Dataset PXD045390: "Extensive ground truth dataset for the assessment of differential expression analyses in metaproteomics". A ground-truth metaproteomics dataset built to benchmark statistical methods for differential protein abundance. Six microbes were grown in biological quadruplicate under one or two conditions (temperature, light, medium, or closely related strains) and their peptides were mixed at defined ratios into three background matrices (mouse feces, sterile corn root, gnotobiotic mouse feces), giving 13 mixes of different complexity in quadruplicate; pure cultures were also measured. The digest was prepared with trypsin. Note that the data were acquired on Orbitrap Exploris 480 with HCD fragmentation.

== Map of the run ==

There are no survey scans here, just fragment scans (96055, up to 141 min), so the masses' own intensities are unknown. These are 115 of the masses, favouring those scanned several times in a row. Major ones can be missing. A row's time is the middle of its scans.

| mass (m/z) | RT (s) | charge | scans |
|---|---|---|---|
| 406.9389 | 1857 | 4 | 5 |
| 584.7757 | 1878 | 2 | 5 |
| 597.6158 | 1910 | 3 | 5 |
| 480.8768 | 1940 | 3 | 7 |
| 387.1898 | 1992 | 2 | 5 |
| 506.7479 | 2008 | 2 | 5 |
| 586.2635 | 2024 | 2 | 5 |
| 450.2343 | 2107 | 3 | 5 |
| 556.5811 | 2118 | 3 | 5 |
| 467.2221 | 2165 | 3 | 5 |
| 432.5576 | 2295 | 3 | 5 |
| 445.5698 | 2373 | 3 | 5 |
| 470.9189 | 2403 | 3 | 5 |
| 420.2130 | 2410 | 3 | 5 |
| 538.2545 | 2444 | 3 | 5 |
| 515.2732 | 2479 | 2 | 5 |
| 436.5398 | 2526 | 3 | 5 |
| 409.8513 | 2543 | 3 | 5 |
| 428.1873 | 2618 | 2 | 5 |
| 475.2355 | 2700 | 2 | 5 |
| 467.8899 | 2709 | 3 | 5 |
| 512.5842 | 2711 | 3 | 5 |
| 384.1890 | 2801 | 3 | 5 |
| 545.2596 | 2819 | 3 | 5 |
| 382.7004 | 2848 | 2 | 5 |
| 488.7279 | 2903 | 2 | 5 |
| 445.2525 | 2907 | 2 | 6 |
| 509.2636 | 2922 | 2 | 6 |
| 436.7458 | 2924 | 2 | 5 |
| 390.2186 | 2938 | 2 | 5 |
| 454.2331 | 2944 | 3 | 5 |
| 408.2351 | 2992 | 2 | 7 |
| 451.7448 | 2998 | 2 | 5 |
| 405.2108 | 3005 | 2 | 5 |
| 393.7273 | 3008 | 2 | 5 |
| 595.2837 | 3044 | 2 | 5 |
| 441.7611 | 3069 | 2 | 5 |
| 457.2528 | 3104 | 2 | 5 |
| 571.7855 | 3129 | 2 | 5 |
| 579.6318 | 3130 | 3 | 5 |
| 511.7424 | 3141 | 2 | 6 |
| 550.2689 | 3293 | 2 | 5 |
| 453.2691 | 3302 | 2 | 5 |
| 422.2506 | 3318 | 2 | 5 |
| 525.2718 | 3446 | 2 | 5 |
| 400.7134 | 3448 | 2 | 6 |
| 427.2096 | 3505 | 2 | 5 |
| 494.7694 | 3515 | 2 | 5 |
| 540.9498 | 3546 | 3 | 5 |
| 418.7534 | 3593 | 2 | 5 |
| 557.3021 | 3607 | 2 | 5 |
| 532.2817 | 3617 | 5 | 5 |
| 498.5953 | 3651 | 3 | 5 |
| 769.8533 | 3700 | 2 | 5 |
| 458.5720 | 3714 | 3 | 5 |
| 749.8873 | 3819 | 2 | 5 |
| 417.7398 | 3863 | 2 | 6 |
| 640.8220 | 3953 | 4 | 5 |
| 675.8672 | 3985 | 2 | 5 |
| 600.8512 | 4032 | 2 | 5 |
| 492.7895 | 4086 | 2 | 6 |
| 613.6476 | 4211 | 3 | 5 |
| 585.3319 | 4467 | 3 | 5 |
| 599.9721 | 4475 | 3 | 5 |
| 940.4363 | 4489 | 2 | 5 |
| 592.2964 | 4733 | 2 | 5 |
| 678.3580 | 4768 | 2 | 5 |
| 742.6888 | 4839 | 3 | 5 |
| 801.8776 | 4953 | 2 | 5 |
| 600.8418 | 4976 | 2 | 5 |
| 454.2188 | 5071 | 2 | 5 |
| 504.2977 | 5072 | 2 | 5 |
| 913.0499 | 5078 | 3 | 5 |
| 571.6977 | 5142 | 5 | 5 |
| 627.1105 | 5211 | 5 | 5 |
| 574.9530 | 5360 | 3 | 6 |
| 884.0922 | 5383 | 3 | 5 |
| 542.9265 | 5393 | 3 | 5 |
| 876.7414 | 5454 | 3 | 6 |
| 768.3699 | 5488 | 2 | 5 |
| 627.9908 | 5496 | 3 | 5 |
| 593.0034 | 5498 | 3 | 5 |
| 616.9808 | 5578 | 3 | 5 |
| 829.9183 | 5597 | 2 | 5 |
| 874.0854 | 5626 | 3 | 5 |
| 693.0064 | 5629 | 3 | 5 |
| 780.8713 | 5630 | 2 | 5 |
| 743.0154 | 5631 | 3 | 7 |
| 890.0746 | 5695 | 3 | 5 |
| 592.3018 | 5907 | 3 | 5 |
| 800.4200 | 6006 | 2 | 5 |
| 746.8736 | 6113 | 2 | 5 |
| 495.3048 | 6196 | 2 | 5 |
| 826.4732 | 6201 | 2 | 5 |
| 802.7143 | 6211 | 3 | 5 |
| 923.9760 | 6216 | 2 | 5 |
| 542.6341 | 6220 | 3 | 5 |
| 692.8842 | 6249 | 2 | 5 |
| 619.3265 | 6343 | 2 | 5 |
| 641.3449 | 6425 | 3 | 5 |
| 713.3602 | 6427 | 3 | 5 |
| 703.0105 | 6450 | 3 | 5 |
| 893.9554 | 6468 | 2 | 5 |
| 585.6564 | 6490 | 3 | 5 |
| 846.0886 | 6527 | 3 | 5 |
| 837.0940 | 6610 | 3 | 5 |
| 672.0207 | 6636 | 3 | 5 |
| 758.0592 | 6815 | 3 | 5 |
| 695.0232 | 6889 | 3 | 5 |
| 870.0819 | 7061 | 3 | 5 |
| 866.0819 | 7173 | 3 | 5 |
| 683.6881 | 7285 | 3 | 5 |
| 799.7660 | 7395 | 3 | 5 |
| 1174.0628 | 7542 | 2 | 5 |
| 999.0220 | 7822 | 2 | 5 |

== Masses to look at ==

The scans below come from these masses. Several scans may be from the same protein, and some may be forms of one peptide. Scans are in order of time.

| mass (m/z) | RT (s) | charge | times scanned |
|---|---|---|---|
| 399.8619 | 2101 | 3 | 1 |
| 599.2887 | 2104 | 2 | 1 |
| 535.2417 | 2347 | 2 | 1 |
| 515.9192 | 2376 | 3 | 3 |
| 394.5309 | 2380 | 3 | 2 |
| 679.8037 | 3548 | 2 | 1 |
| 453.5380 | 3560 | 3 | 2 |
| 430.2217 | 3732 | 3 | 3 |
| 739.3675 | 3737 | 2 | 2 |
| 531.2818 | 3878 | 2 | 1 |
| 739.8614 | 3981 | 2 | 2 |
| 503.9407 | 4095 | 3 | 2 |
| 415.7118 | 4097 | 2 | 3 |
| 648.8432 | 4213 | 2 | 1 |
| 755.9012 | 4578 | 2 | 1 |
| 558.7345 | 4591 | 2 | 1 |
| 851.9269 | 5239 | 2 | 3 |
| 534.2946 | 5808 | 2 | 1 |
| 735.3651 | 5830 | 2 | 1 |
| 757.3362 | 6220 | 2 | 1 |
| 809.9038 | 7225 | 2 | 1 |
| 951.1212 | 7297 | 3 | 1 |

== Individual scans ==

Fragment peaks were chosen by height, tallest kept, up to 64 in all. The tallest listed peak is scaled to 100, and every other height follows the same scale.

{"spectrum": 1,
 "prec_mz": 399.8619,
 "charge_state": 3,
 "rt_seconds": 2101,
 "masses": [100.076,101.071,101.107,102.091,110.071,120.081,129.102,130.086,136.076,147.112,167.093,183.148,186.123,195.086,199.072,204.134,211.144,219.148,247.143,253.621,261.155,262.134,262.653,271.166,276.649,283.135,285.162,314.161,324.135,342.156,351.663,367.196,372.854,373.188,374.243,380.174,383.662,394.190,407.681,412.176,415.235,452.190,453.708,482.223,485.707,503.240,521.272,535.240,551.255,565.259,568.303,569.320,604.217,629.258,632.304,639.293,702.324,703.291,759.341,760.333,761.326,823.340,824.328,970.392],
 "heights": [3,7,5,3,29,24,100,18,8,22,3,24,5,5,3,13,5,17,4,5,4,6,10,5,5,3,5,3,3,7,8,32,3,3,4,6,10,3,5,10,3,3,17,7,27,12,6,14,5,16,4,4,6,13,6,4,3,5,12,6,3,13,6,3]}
Peaks accounted for: {"y1": 147.112, "y2": 204.134, "y3": 367.196, "y4": 482.223, "y5": 629.258, "y6 2+": 383.662, "y7": 823.340, "y7 2+": 412.176, "y8 2+": 485.707, "y9 2+": 535.240, "b5": 569.320, "b5 2+": 285.162, "y1-H2O": 129.102, "y1-NH3": 130.086, "y2-H2O": 186.123, "y5-CH4SO": 565.259, "y6-CH4SO": 702.324, "y6-CH4SO 2+": 351.663, "y7-CH4SO": 759.341, "y7-CH4SO 2+": 380.174, "y8-CH4SO 2+": 453.708, "y9-CH4SO 2+": 503.240, "b2-NH3": 211.144, "b4-NH3": 415.235, "b5-NH3 2+": 276.649, "b7-NH3 2+": 407.681, "a1": 101.107, "p-NH3 3+": 394.190, "int(GH-CO)": 167.093, "int(GH)": 195.086, "int(VF-CO)": 219.148, "int(VF)": 247.143, "int(FGH)": 342.156, "imm. H": 110.071, "imm. F": 120.081, "imm. Y": 136.076}
Best hit: KVFGHM(ox)DYGK (very strong)

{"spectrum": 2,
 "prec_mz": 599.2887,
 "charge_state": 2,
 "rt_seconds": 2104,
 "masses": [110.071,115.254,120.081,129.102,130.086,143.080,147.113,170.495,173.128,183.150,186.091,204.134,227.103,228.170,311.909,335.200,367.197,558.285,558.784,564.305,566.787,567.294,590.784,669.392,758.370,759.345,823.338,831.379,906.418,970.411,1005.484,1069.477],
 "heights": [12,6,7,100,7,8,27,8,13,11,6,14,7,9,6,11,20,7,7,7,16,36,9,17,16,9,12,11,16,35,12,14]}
The same neutral mass as scan 1, at another charge and at about the same time. The peaks in common include that scan's y1, y2, y3 and y7.
Peaks accounted for: {"y1": 147.113, "y2": 204.134, "y3": 367.197, "y7": 823.338, "y8": 970.411, "y9": 1069.477, "b2": 228.170, "b7": 831.379, "y1-H2O": 129.102, "y1-NH3": 130.086, "y7-CH4SO": 759.345, "y9-CH4SO": 1005.484, "p-CH4SO 2+": 567.294, "imm. H": 110.071, "imm. F": 120.081}
Best hit: KVFGHM(ox)DYGK (very strong)

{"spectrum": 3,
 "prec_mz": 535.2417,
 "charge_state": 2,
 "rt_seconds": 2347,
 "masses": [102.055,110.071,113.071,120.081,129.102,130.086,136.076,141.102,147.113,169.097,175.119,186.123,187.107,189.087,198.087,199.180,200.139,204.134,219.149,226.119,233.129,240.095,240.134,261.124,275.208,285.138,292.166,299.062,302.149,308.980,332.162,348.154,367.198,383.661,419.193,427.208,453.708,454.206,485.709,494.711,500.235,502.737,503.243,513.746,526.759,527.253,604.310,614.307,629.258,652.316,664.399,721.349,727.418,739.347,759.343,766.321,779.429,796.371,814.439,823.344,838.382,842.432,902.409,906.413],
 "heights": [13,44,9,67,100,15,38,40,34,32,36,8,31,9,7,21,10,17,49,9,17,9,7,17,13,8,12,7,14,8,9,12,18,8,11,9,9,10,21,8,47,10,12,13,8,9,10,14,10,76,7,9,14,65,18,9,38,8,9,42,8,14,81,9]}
Compared with scan 2, this peptide measures about 128.09 Da lighter. Recurring here: that scan's y1, y2, y3 and y7.
Peaks accounted for: {"y1": 147.113, "y2": 204.134, "y3": 367.198, "y5": 629.258, "y6": 766.321, "y6 2+": 383.661, "y7": 823.344, "y8 2+": 485.709, "y1-H2O": 129.102, "y1-NH3": 130.086, "y2-H2O": 186.123, "y2-NH3": 187.107, "y7-CH4SO": 759.343, "y8-CH4SO": 906.413, "y8-CH4SO 2+": 453.708, "a2": 219.149, "p-CH4SO 2+": 503.243, "imm. H": 110.071, "imm. F": 120.081, "imm. Y": 136.076, "y8-CH4SO 2+ isotope": 454.206}
Best hit: VFGHM(ox)DYGK (very strong)

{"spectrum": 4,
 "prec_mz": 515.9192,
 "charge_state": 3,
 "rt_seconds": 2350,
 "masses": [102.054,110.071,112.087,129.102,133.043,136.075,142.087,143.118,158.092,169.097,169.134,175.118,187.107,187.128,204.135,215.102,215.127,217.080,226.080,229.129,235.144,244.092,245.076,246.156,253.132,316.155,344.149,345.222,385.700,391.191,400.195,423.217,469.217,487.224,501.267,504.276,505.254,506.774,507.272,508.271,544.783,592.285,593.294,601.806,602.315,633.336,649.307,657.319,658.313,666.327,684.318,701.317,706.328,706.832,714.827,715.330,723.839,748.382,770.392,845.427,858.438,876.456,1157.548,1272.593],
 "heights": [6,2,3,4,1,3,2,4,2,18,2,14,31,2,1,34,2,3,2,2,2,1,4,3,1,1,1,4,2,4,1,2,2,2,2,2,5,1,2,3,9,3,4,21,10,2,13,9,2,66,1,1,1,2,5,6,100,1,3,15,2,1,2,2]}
Peaks accounted for: {"y1": 175.118, "y2": 246.156, "y3": 345.222, "y4": 505.254, "y4 2+": 253.132, "y5": 592.285, "y6": 649.307, "y7": 748.382, "y8": 845.427, "y8 2+": 423.217, "y9 2+": 501.267, "y10 2+": 544.783, "y11 2+": 601.806, "y12 2+": 666.327, "y13 2+": 723.839, "b2": 215.102, "b6": 701.317, "y1-NH3": 158.092, "y2-NH3": 229.129, "y11-NH3 2+": 593.294, "y12-H2O 2+": 657.319, "y13-H2O 2+": 714.827, "y13-NH3 2+": 715.330, "b9-NH3 2+": 469.217, "a2": 187.107, "int(DE-CO)": 217.080, "int(EN-H2O)": 226.080, "int(EN)": 244.092, "int(DE)": 245.076, "int(ENSR)": 487.224, "imm. E": 102.054, "imm. R-NH3": 112.087, "imm. C(cam)": 133.043}
Best hit: VDENSRPVGSC(cam)VAR (very strong)

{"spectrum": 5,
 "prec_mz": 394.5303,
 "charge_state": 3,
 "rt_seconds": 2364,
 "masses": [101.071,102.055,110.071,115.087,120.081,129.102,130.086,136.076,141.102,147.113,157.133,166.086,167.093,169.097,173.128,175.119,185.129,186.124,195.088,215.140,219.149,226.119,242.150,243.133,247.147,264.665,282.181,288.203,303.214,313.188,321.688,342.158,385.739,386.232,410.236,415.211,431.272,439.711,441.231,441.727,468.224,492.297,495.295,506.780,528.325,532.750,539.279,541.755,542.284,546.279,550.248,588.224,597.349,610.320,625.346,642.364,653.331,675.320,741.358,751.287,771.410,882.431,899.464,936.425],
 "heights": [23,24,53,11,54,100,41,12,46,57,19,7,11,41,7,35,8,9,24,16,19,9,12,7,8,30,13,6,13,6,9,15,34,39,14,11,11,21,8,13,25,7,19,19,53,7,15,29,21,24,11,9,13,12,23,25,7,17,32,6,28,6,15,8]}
Relative to scan 3, the neutral mass is about 112.10 Da heavier. Recurring here: scan 3's y1. Moved by the same mass, divided by the ion's charge: that scan's y5 to 741.358 (y6 here), y6 2+ to 439.711 (y7 2+ here), y8 2+ to 541.755 (y9 2+ here).
Peaks accounted for: {"y1": 147.113, "y4": 495.295, "y5": 610.320, "y6": 741.358, "y7 2+": 439.711, "y8 2+": 468.224, "y9 2+": 541.755, "b2": 247.147, "b4": 441.231, "y1-H2O": 129.102, "y1-NH3": 130.086, "y9-H2O 2+": 532.750, "a2": 219.149, "int(FGH)": 342.158, "imm. H": 110.071, "imm. F": 120.081, "imm. Y": 136.076}
Best hit: VFGHMDYGKK (very strong)

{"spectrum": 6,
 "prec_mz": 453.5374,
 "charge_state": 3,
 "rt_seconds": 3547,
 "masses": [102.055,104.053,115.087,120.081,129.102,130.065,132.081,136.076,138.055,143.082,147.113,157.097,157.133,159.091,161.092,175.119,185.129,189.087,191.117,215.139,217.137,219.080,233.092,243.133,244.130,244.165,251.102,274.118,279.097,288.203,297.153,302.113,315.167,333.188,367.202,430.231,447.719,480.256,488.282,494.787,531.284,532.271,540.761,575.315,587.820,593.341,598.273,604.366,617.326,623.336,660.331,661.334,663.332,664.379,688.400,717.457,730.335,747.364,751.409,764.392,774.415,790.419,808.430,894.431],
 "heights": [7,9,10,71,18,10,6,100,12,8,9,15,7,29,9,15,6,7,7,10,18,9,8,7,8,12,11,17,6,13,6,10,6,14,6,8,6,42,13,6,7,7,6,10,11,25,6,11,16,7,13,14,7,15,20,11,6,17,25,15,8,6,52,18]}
Peaks accounted for: {"y1": 147.113, "y6": 747.364, "y7": 894.431, "y7 2+": 447.719, "y8 2+": 540.761, "y9 2+": 598.273, "b2": 279.097, "y1-H2O": 129.102, "y2-NH3": 244.130, "y6-NH3": 730.335, "a2": 251.102, "imm. E": 102.055, "imm. F": 120.081, "imm. Y": 136.076, "imm. W": 159.091}
Best hit: YDWFNDEKNK (very strong)
Looks chimeric with: VGSAIFGTR, charge 2, m/z 454.25; its peaks: b2 157.097, y1 175.119, b4 315.167, y3 333.188, y4 480.256, b6 575.315, y5 593.341, y6 664.379, y7 751.409, y8 808.430

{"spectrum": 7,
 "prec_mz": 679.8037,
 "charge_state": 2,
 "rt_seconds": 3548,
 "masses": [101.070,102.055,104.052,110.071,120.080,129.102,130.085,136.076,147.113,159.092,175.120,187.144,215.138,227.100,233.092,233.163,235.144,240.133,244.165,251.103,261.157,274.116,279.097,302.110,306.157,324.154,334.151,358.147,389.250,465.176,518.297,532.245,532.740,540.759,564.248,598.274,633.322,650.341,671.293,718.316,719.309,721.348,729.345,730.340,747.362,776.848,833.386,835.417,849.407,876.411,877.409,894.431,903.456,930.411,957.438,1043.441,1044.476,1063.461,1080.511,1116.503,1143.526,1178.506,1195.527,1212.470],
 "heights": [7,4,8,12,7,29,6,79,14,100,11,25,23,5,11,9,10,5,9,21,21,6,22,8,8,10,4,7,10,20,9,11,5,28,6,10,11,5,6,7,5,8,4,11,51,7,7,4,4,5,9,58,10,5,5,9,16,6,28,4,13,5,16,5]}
Same neutral mass as scan 6, at another charge and at about the same time. The peaks in common include that scan's b2, y1, y6, y7, y8 2+ and y9 2+.
Peaks accounted for: {"y1": 147.113, "y2": 261.157, "y3": 389.250, "y4": 518.297, "y5": 633.322, "y6": 747.362, "y7": 894.431, "y8": 1080.511, "y8 2+": 540.759, "y9": 1195.527, "y9 2+": 598.274, "b2": 279.097, "b3": 465.176, "y1-H2O": 129.102, "y1-NH3": 130.085, "y6-H2O": 729.345, "y6-NH3": 730.340, "y7-NH3": 877.409, "y8-NH3 2+": 532.245, "y9-NH3": 1178.506, "a2": 251.103, "p-NH3 2+": 671.293, "imm. E": 102.055, "imm. F": 120.080, "imm. Y": 136.076, "imm. W": 159.092}
Best hit: YDWFNDEKNK (very strong)

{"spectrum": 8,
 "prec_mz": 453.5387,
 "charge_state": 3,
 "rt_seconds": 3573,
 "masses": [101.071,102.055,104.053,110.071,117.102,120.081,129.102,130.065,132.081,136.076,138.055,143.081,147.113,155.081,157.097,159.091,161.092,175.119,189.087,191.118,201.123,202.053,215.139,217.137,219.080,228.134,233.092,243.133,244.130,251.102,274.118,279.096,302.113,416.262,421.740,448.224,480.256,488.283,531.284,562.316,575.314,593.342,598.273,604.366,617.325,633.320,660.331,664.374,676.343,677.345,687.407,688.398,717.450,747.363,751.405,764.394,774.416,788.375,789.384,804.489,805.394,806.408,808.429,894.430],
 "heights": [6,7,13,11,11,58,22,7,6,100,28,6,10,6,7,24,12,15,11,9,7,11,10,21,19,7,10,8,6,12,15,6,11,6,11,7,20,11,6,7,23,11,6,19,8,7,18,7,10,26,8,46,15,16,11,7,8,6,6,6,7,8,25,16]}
The same neutral mass as scan 7, at another charge and at about the same time. Recurring here: scan 7's b2, y1, y5, y6, y7 and y9 2+.
Peaks accounted for: {"y1": 147.113, "y5": 633.320, "y6": 747.363, "y7": 894.430, "y9 2+": 598.273, "b2": 279.096, "y1-H2O": 129.102, "y2-NH3": 244.130, "a2": 251.102, "imm. E": 102.055, "imm. F": 120.081, "imm. Y": 136.076, "imm. W": 159.091}
Best hit: YDWFNDEKNK (very strong)
Looks chimeric with: VGSAIFGTR, charge 2, m/z 454.25; its peaks: b2 157.097, y1 175.119, y4 480.256, b6 575.314, y5 593.342, y6 664.374, y7 751.405, y8 808.429

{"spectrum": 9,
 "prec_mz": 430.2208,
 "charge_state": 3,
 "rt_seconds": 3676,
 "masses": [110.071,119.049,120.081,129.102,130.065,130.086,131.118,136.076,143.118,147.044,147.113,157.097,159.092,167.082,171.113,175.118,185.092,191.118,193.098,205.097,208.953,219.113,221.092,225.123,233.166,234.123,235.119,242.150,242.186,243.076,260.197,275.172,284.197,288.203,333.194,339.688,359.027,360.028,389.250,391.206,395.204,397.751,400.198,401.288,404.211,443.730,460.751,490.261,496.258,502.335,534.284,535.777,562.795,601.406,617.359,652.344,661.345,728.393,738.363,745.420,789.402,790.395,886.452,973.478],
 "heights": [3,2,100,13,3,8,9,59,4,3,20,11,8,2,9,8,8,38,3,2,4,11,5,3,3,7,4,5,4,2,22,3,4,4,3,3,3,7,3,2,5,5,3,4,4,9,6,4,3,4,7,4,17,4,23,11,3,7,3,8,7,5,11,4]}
Peaks accounted for: {"y1": 147.113, "y2": 333.194, "y3": 496.258, "y5": 652.344, "y6": 789.402, "y6 2+": 395.204, "y7": 886.452, "y7 2+": 443.730, "y8": 973.478, "y9 2+": 535.777, "b2": 219.113, "y1-H2O": 129.102, "y1-NH3": 130.086, "a2": 191.118, "int(GV)": 157.097, "int(PS-H2O)": 167.082, "int(PS)": 185.092, "int(PH)": 235.119, "int(PHGV)": 391.206, "imm. H": 110.071, "imm. F": 120.081, "imm. Y": 136.076, "imm. W": 159.092}
Best hit: FAPSPHGVYWK (very strong)

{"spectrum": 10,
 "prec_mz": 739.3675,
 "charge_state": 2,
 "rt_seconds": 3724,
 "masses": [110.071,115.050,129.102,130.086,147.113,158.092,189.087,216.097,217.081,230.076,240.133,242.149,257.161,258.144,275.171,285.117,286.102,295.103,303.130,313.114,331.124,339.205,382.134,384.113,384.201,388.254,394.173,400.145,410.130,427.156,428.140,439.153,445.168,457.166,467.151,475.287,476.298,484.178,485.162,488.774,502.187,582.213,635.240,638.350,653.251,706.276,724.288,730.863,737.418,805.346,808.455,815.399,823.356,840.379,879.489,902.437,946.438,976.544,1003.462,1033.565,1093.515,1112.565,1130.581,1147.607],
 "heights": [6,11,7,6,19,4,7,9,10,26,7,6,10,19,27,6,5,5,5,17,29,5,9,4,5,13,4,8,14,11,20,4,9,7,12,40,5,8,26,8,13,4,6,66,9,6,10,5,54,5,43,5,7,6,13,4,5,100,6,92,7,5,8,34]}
Peaks accounted for: {"y1": 147.113, "y2": 275.171, "y3": 388.254, "y4": 475.287, "y5": 638.350, "y6": 737.418, "y7": 808.455, "y8": 879.489, "y9": 976.544, "y9 2+": 488.774, "y10": 1033.565, "y11": 1147.607, "b2": 115.050, "b3": 230.076, "b4": 331.124, "b5": 445.168, "b6": 502.187, "b10": 840.379, "y1-H2O": 129.102, "y1-NH3": 130.086, "y2-H2O": 257.161, "y2-NH3": 258.144, "y11-NH3": 1130.581, "b4-H2O": 313.114, "b5-H2O": 427.156, "b5-NH3": 428.140, "b6-H2O": 484.178, "b6-NH3": 485.162, "b7-NH3": 582.213, "b8-NH3": 653.251, "b9-NH3": 724.288, "b10-NH3": 823.356, "a4": 303.130, "int(DT-CO)": 189.087, "int(TN)": 216.097, "int(DT)": 217.081, "int(PAA)": 240.133, "int(IQ)": 242.149, "int(PAAV)": 339.205}
Best hit: GGDTNGPAAVYSIQK (very strong)

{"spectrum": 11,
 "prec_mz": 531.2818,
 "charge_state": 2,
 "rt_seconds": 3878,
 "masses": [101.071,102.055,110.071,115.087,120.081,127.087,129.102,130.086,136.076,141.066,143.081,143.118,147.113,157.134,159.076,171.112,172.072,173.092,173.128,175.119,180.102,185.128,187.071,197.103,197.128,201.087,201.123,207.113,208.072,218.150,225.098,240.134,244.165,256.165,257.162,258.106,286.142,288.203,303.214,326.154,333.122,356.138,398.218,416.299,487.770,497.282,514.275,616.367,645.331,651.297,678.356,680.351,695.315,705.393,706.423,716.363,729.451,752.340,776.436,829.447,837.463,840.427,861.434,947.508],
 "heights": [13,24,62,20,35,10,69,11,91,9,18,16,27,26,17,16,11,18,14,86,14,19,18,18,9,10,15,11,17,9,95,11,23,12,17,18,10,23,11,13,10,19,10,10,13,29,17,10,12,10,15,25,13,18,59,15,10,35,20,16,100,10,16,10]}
Peaks accounted for: {"y1": 175.119, "y2": 288.203, "y6": 706.423, "y7": 837.463, "y8 2+": 487.770, "b2": 225.098, "b3": 356.138, "a2": 197.103, "imm. H": 110.071, "imm. F": 120.081}
Best hit: SHMGLTFIR (very strong)
Looks chimeric with: FLHAGPGYGGSC(cam)FPK, charge 3, m/z 532.25; its peaks: y1 147.113, y2 244.165, b3 398.218, b7 680.351, y6 695.315, y7 752.340

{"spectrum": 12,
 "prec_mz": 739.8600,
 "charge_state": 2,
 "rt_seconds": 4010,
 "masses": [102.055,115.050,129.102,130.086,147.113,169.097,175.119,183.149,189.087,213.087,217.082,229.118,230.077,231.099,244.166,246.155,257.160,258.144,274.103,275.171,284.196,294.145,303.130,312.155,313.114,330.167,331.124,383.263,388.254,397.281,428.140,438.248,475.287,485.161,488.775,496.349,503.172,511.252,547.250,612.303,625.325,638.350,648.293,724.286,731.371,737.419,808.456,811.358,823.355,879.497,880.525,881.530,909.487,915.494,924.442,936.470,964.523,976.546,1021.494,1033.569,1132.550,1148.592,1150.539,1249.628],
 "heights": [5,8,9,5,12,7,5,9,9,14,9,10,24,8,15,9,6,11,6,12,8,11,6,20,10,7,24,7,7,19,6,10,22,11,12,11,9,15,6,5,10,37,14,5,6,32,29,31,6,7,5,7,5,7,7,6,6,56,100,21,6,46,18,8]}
Compared with scan 10, the neutral mass is about 0.99 Da heavier. Shared peaks include scan 10's y4, y5, y6, y7, y8, y9, y9 2+ and y10. Shifted by that mass: scan 10's b6 to 503.172, y11 to 1148.592.
Peaks accounted for: {"y1": 147.113, "y2": 275.171, "y3": 388.254, "y4": 475.287, "y5": 638.350, "y6": 737.419, "y7": 808.456, "y8": 879.497, "y9": 976.546, "y9 2+": 488.775, "y10": 1033.569, "y11": 1148.592, "y12 2+": 625.325, "b2": 115.050, "b3": 230.077, "b4": 331.124, "b6": 503.172, "y1-H2O": 129.102, "y1-NH3": 130.086, "y2-H2O": 257.160, "y2-NH3": 258.144, "b4-H2O": 313.114, "b5-H2O": 428.140, "b6-H2O": 485.161, "b9-H2O": 724.286, "b10-H2O": 823.355, "a4": 303.130, "int(PA)": 169.097, "int(DT-CO)": 189.087, "int(DT)": 217.082, "int(GDT)": 274.103}
Best hit: GGDTN(deam)GPAAVYSIQK (very strong)

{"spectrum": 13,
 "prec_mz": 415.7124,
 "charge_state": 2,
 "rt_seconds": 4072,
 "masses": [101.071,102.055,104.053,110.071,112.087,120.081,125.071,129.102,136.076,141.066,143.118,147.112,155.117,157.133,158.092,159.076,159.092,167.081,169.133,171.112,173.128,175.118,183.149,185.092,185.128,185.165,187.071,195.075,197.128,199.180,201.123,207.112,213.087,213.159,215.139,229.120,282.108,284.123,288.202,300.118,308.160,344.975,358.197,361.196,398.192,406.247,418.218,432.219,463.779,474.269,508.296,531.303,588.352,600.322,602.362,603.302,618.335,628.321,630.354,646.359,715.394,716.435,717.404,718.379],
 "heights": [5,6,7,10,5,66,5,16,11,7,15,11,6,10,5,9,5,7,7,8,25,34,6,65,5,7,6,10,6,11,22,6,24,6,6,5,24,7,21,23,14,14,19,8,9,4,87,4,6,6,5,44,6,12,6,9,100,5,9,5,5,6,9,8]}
Peaks accounted for: {"y1": 175.118, "y2": 361.196, "y3": 418.218, "y4": 531.303, "y5": 618.335, "y6": 715.394, "y6 2+": 358.197, "b2": 213.087, "b3": 300.118, "y1-NH3": 158.092, "y5-H2O": 600.322, "b2-H2O": 195.075, "b3-H2O": 282.108, "a2": 185.092, "int(LG-CO)": 143.118, "int(LG)": 171.112, "int(SL-CO)": 173.128, "int(SL)": 201.123, "imm. R-NH3": 112.087, "imm. W": 159.092}
Best hit: DPSLGWR (very strong)

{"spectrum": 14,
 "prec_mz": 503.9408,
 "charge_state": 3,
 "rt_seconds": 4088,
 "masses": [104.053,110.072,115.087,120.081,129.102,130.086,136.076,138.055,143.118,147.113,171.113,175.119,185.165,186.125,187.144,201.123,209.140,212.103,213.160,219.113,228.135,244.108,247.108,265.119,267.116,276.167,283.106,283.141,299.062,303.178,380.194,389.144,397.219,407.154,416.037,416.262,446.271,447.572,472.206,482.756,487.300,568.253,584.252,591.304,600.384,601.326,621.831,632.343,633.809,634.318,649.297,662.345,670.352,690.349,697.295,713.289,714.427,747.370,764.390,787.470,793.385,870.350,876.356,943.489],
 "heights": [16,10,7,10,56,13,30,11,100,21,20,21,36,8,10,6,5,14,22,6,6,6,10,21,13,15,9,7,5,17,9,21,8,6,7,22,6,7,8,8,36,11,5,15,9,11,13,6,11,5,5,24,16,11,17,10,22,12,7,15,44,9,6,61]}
Peaks accounted for: {"y1": 147.113, "y5": 632.343, "y6": 747.370, "y8": 943.489, "y11 2+": 621.831, "y12 2+": 670.352, "b2": 171.113, "y1-H2O": 129.102, "y1-NH3": 130.086, "a2": 143.118, "int(PNGK)": 397.219}
Best hit: GIPNGKPVDEWGIK (strong)
Looks chimeric with: EYNLALGAR, charge 2, m/z 503.77; its peaks: y1 175.119, y3 303.178, b3 407.154, y4 416.262, y5 487.300, y6 600.384, y7 714.427

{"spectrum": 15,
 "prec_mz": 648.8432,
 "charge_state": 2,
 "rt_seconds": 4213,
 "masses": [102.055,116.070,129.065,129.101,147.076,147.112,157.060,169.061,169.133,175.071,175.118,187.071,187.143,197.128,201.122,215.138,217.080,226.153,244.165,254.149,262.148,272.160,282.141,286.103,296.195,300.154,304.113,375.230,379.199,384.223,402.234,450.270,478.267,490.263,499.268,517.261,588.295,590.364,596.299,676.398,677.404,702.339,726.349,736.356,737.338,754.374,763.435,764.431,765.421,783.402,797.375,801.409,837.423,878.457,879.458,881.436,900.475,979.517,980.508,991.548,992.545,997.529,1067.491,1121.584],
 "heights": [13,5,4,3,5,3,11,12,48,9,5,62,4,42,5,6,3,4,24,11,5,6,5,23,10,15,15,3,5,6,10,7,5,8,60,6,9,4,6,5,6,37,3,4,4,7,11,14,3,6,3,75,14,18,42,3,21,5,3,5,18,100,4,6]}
Peaks accounted for: {"y1": 147.112, "y2": 244.165, "y4": 402.234, "y5": 517.261, "y6": 588.295, "y7": 702.339, "y8": 801.409, "y9": 900.475, "y10": 997.529, "y10 2+": 499.268, "b2": 187.071, "b3": 300.154, "y1-H2O": 129.101, "y2-H2O": 226.153, "y4-H2O": 384.223, "y8-H2O": 783.402, "y10-H2O": 979.517, "y10-NH3": 980.508, "y10-H2O 2+": 490.263, "b2-H2O": 169.061, "b3-H2O": 282.141, "b4-H2O": 379.199, "b5-H2O": 478.267, "a1": 102.055, "a3": 272.160, "int(PV-CO)": 169.133, "int(PV)": 197.128, "int(PVV)": 296.195, "int(PVVNAD)": 596.299}
Best hit: EGLPVVNADGTPK (very strong)

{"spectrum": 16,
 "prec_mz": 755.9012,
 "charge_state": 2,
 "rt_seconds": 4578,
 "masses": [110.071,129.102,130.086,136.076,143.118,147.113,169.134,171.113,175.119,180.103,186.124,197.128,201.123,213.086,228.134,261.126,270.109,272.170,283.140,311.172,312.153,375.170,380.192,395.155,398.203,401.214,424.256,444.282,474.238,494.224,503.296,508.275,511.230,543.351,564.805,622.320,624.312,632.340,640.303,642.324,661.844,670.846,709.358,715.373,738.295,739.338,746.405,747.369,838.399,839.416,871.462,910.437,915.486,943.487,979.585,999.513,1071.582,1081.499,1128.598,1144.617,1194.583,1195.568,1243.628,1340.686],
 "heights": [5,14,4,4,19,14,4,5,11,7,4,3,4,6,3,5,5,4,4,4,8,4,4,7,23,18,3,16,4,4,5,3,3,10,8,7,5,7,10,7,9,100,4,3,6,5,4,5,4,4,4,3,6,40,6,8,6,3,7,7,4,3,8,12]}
Compared with scan 14, this peptide measures about 0.99 Da heavier. Shared peaks include that scan's b2, y1, y5, y6 and y8. Moved by the same mass, divided by the ion's charge: scan 14's y11 2+ to 622.320, y12 2+ to 670.846.
Peaks accounted for: {"y1": 147.113, "y4": 503.296, "y5": 632.340, "y6": 747.369, "y8": 943.487, "y9": 1071.582, "y10": 1128.598, "y10 2+": 564.805, "y11": 1243.628, "y11 2+": 622.320, "y12": 1340.686, "y12 2+": 670.846, "b2": 171.113, "b11": 1194.583, "y1-H2O": 129.102, "y1-NH3": 130.086, "y12-H2O 2+": 661.844, "a2": 143.118, "int(PV-CO)": 169.134, "int(GK)": 186.124, "int(PV)": 197.128, "int(PN(deam))": 213.086, "int(PN(deam)G)": 270.109, "int(PVD)": 312.153, "int(PN(deam)GK)": 398.203}
Best hit: GIPN(deam)GKPVDEWGIK (very strong)

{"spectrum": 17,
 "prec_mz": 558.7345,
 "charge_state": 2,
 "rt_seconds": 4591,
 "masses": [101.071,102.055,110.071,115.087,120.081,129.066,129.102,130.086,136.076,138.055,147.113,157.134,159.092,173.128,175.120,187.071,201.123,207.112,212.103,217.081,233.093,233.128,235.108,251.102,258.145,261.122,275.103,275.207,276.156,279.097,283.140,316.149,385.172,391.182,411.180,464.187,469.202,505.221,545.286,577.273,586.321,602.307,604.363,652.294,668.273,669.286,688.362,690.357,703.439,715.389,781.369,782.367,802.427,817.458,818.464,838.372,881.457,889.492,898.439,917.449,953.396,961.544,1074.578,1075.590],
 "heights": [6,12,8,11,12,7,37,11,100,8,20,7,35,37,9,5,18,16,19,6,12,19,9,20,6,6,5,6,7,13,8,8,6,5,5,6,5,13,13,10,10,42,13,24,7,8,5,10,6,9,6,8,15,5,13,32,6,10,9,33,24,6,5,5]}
Relative to scan 6, the neutral mass is about 242.14 Da lighter. Recurring here: that scan's b2 and y1. Moved by the same mass: scan 6's y6 to 505.221 (y4 here), y7 to 652.294 (y5 here).
Peaks accounted for: {"y1": 147.113, "y2": 276.156, "y3": 391.182, "y4": 505.221, "y5": 652.294, "y6": 838.372, "y7": 953.396, "b2": 279.097, "y1-H2O": 129.102, "y1-NH3": 130.086, "y2-H2O": 258.145, "y6-NH3 2+": 411.180, "a2": 251.102, "imm. E": 102.055, "imm. F": 120.081, "imm. Y": 136.076, "imm. W": 159.092}
Best hit: YDWFNDEK (very strong)

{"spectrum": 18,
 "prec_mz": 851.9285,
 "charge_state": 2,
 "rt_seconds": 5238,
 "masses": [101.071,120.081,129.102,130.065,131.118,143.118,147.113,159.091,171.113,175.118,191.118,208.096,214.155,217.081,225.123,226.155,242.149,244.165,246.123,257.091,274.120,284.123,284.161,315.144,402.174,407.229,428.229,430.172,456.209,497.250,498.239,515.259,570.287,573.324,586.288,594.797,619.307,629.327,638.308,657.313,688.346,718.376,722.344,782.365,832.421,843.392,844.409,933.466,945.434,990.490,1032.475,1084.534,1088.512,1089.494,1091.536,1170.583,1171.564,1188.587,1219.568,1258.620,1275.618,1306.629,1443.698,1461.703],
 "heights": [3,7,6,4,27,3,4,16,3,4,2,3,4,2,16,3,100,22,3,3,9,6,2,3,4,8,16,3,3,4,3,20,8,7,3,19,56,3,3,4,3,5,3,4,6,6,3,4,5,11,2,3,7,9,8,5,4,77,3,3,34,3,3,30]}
Peaks accounted for: {"y1": 147.113, "y2": 244.165, "y3": 407.229, "y5": 619.307, "y6": 718.376, "y7": 832.421, "y8": 933.466, "y9": 990.490, "y10": 1091.536, "y11": 1188.587, "y11 2+": 594.797, "y12": 1275.618, "y12 2+": 638.308, "y13": 1461.703, "b2": 242.149, "b3": 428.229, "b4": 515.259, "b10": 1084.534, "y1-H2O": 129.102, "y2-H2O": 226.155, "y11-H2O": 1170.583, "y11-NH3": 1171.564, "y11-NH3 2+": 586.288, "y13-H2O": 1443.698, "y13-H2O 2+": 722.344, "b2-NH3": 225.123, "b4-H2O": 497.250, "b4-NH3": 498.239, "a2": 214.155, "int(WS-CO)": 246.123, "int(WS)": 274.120, "int(QW)": 315.144, "int(QWS)": 402.174, "int(PTGTNV)": 570.287, "imm. Q": 101.071, "imm. W": 159.091}
Best hit: LQWSPTGTNVPDYPK (very strong)

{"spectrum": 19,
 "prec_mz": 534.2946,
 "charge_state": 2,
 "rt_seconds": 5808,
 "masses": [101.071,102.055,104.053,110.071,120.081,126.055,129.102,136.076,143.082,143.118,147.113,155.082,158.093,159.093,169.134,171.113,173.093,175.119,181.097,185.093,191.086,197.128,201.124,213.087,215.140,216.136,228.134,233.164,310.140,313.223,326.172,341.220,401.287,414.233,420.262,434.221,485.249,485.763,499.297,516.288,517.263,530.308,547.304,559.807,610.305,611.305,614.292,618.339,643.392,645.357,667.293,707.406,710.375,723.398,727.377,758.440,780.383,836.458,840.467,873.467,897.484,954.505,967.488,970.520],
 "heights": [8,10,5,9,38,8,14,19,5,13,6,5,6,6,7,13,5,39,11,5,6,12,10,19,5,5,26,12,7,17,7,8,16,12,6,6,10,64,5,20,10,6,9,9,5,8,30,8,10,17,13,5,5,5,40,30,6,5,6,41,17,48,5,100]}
Peaks accounted for: {"y1": 175.119, "y3": 485.249, "y4": 614.292, "y5": 727.377, "y6": 840.467, "y7": 897.484, "y8": 954.505, "b2": 171.113, "b3": 228.134, "b4": 341.220, "y1-NH3": 158.093, "a2": 143.118, "a4": 313.223, "imm. E": 102.055, "imm. F": 120.081, "imm. Y": 136.076}
Best hit: LGGLIEFYR (strong)

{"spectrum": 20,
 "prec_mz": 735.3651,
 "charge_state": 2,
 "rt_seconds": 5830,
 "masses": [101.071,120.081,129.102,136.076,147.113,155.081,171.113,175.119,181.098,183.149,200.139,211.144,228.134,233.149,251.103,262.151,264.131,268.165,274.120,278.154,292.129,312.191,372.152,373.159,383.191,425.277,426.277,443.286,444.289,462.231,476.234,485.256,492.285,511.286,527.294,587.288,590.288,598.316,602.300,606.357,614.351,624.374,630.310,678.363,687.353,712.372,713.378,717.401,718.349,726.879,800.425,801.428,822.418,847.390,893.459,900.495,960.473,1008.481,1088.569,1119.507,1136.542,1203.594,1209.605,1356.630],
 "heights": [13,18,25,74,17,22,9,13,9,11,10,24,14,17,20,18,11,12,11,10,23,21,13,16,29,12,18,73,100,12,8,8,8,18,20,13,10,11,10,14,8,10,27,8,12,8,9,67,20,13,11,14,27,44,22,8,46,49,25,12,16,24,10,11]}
Peaks accounted for: {"y1": 147.113, "y2": 278.154, "y4": 492.285, "y5": 678.363, "y7": 822.418, "y8": 893.459, "y9": 1008.481, "y10": 1136.542, "y12": 1356.630, "b2": 171.113, "b4": 462.231, "y1-H2O": 129.102, "y10-NH3": 1119.507, "int(QDAG)": 372.152, "imm. Q": 101.071, "imm. Y": 136.076}
Best hit: LGYQDAGSWTLMK (strong)

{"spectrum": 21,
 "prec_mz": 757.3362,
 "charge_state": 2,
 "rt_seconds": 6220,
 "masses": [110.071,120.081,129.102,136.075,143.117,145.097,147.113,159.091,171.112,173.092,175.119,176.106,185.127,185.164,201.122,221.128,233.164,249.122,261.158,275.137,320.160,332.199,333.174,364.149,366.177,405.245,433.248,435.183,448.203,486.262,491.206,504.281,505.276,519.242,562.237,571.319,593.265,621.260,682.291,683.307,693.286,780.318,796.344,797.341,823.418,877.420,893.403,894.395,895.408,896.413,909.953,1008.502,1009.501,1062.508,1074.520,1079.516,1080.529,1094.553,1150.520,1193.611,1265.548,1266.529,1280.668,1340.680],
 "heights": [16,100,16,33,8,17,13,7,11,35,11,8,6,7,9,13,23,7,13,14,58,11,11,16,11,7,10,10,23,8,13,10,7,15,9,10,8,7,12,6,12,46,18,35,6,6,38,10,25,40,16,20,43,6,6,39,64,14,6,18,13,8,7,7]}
Peaks accounted for: {"y1": 147.113, "y5": 491.206, "y6": 562.237, "y7": 693.286, "y8": 780.318, "y9": 893.403, "y11": 1150.520, "y12": 1265.548, "b2": 249.122, "b3": 364.149, "b4": 435.183, "b5": 621.260, "y1-H2O": 129.102, "a2": 221.128, "imm. F": 120.081, "imm. W": 159.091}
Best hit: FTDAWLSMAGN(deam)GDK (strong)

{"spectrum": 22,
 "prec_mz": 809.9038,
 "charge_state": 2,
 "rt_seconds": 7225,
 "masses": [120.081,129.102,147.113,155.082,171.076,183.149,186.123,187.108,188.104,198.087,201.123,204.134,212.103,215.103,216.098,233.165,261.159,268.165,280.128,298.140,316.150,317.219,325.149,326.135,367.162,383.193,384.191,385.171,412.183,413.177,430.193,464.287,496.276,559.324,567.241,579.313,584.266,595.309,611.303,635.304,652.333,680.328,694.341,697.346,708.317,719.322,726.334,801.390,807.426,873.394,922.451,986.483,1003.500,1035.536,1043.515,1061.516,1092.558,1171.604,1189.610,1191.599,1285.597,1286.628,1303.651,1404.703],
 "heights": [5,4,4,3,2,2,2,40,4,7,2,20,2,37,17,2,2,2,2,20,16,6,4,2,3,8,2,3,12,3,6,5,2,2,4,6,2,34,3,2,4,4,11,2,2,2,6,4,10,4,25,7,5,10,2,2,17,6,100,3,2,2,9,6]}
Peaks accounted for: {"y1": 147.113, "y2": 204.134, "y3": 317.219, "y4": 464.287, "y5": 579.313, "y6": 694.341, "y7": 807.426, "y8": 922.451, "y9": 1035.536, "y10": 1092.558, "y11": 1189.610, "y11 2+": 595.309, "y12": 1303.651, "y12 2+": 652.333, "y13": 1404.703, "b2": 215.103, "b3": 316.150, "b4": 430.193, "b6": 584.266, "b7": 697.346, "y1-H2O": 129.102, "y2-H2O": 186.123, "y11-H2O": 1171.604, "y12-NH3": 1286.628, "b3-H2O": 298.140, "b4-H2O": 412.183, "b6-NH3": 567.241, "b7-NH3": 680.328, "a2": 187.108, "p-NH3 2+": 801.390, "int(PG)": 155.082, "int(TN-CO)": 188.104, "int(TN-H2O)": 198.087, "int(VT)": 201.123, "int(NP)": 212.103, "int(TN)": 216.098, "int(FI-CO)": 233.165, "int(FI)": 261.159, "int(PGL)": 268.165, "int(PGLD)": 383.193, "int(PGLDI)": 496.276, "int(PGLDID)": 611.303, "imm. F": 120.081}
Best hit: DVTNPGLDIDDFIGK (very strong)

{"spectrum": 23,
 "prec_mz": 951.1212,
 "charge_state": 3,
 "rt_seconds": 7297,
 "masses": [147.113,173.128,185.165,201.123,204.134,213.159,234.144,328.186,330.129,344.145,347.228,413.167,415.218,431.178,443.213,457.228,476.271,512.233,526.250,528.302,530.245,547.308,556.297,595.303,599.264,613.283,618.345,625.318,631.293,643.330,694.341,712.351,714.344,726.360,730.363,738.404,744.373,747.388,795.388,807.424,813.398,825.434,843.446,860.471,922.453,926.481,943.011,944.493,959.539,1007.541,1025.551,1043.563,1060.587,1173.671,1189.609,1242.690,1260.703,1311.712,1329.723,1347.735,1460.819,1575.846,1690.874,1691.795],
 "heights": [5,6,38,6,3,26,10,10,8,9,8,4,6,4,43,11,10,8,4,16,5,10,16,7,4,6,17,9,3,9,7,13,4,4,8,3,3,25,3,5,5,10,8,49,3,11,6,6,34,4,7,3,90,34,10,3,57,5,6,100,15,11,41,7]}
Compared with scan 22, this peptide measures about 1232.55 Da heavier. Recurring here: that scan's y1, y2, y6, y7, y8, y11 and y11 2+.
Peaks accounted for: {"y1": 147.113, "y2": 204.134, "y6": 694.341, "y7": 807.424, "y8": 922.453, "y11": 1189.609, "y11 2+": 595.303, "b2": 201.123, "y12-H2O 2+": 643.330, "a2": 173.128}
Best hit: SLTDWMANEGKDVTNPGLDIDDFIGK (strong)
Looks chimeric with: IVDDLSSLTVLEAAELSK, charge 2, m/z 952.02; its peaks: b2 213.159, y2 234.144, b3 328.186, y3 347.228, b4 443.213, y4 476.271, y5 547.308, b5 556.297, y6 618.345, b7 730.363, y7 747.388, b8 843.446, y8 860.471, b9 944.493, y9 959.539, b10 1043.563, y10 1060.587, y11 1173.671, y12 1260.703, y13 1347.735, y14 1460.819, y15 1575.846, y16 1690.874

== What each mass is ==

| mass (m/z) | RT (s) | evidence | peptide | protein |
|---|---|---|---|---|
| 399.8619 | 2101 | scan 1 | KVFGHM(ox)DYGK | Probable periplasmic binding protein of glycerol tranporter (Q1M8Q0) |
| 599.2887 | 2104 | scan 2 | KVFGHM(ox)DYGK | Probable periplasmic binding protein of glycerol tranporter (Q1M8Q0) |
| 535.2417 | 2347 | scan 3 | VFGHM(ox)DYGK | Probable periplasmic binding protein of glycerol tranporter (Q1M8Q0) |
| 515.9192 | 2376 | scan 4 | VDENSRPVGSC(cam)VAR | Probable periplasmic binding protein of glycerol tranporter (Q1M8Q0) |
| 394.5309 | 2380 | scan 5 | VFGHMDYGKK | Probable periplasmic binding protein of glycerol tranporter (Q1M8Q0) |
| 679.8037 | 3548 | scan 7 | YDWFNDEKNK | Probable periplasmic binding protein of glycerol tranporter (Q1M8Q0) |
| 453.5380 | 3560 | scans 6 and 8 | YDWFNDEKNK | Probable periplasmic binding protein of glycerol tranporter (Q1M8Q0) |
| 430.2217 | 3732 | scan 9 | FAPSPHGVYWK | Probable periplasmic binding protein of glycerol tranporter (Q1M8Q0) |
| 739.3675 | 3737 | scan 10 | GGDTNGPAAVYSIQK | Probable periplasmic binding protein of glycerol tranporter (Q1M8Q0) |
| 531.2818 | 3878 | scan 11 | SHMGLTFIR | Probable periplasmic binding protein of glycerol tranporter (Q1M8Q0) |
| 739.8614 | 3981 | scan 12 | GGDTN(deam)GPAAVYSIQK | Probable periplasmic binding protein of glycerol tranporter (Q1M8Q0) |
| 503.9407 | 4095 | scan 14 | GIPNGKPVDEWGIK | Probable periplasmic binding protein of glycerol tranporter (Q1M8Q0) |
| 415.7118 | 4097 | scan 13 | DPSLGWR | Probable periplasmic binding protein of glycerol tranporter (Q1M8Q0) |
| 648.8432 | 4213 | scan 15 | EGLPVVNADGTPK | Probable periplasmic binding protein of glycerol tranporter (Q1M8Q0) |
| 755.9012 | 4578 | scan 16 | GIPN(deam)GKPVDEWGIK | Probable periplasmic binding protein of glycerol tranporter (Q1M8Q0) |
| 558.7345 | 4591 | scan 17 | YDWFNDEK | Probable periplasmic binding protein of glycerol tranporter (Q1M8Q0) |
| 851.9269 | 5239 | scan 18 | LQWSPTGTNVPDYPK | Probable periplasmic binding protein of glycerol tranporter (Q1M8Q0) |
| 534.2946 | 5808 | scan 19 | LGGLIEFYR | Probable periplasmic binding protein of glycerol tranporter (Q1M8Q0) |
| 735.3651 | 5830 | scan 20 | LGYQDAGSWTLMK | Probable periplasmic binding protein of glycerol tranporter (Q1M8Q0) |
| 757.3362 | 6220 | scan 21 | FTDAWLSMAGN(deam)GDK | Probable periplasmic binding protein of glycerol tranporter (Q1M8Q0) |
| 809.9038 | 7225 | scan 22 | DVTNPGLDIDDFIGK | Probable periplasmic binding protein of glycerol tranporter (Q1M8Q0) |
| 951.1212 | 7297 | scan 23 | SLTDWMANEGKDVTNPGLDIDDFIGK | Probable periplasmic binding protein of glycerol tranporter (Q1M8Q0) |

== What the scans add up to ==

- Scans 1, 2, 3, 4, 5, 6, 7, 8, 9, 10, 11, 12, 13, 14, 15, 16, 17, 18, 19, 20, 21, 22 and 23: 18 peptides of Probable periplasmic binding protein of glycerol tranporter (pRL90080, Q1M8Q0, Rhizobium johnstonii). These scans cover residues 140-165, 191-200, 236-310, 357-369, 372-382, 387-399, 426-434, 450-458 and 463-477 of its 574 residues.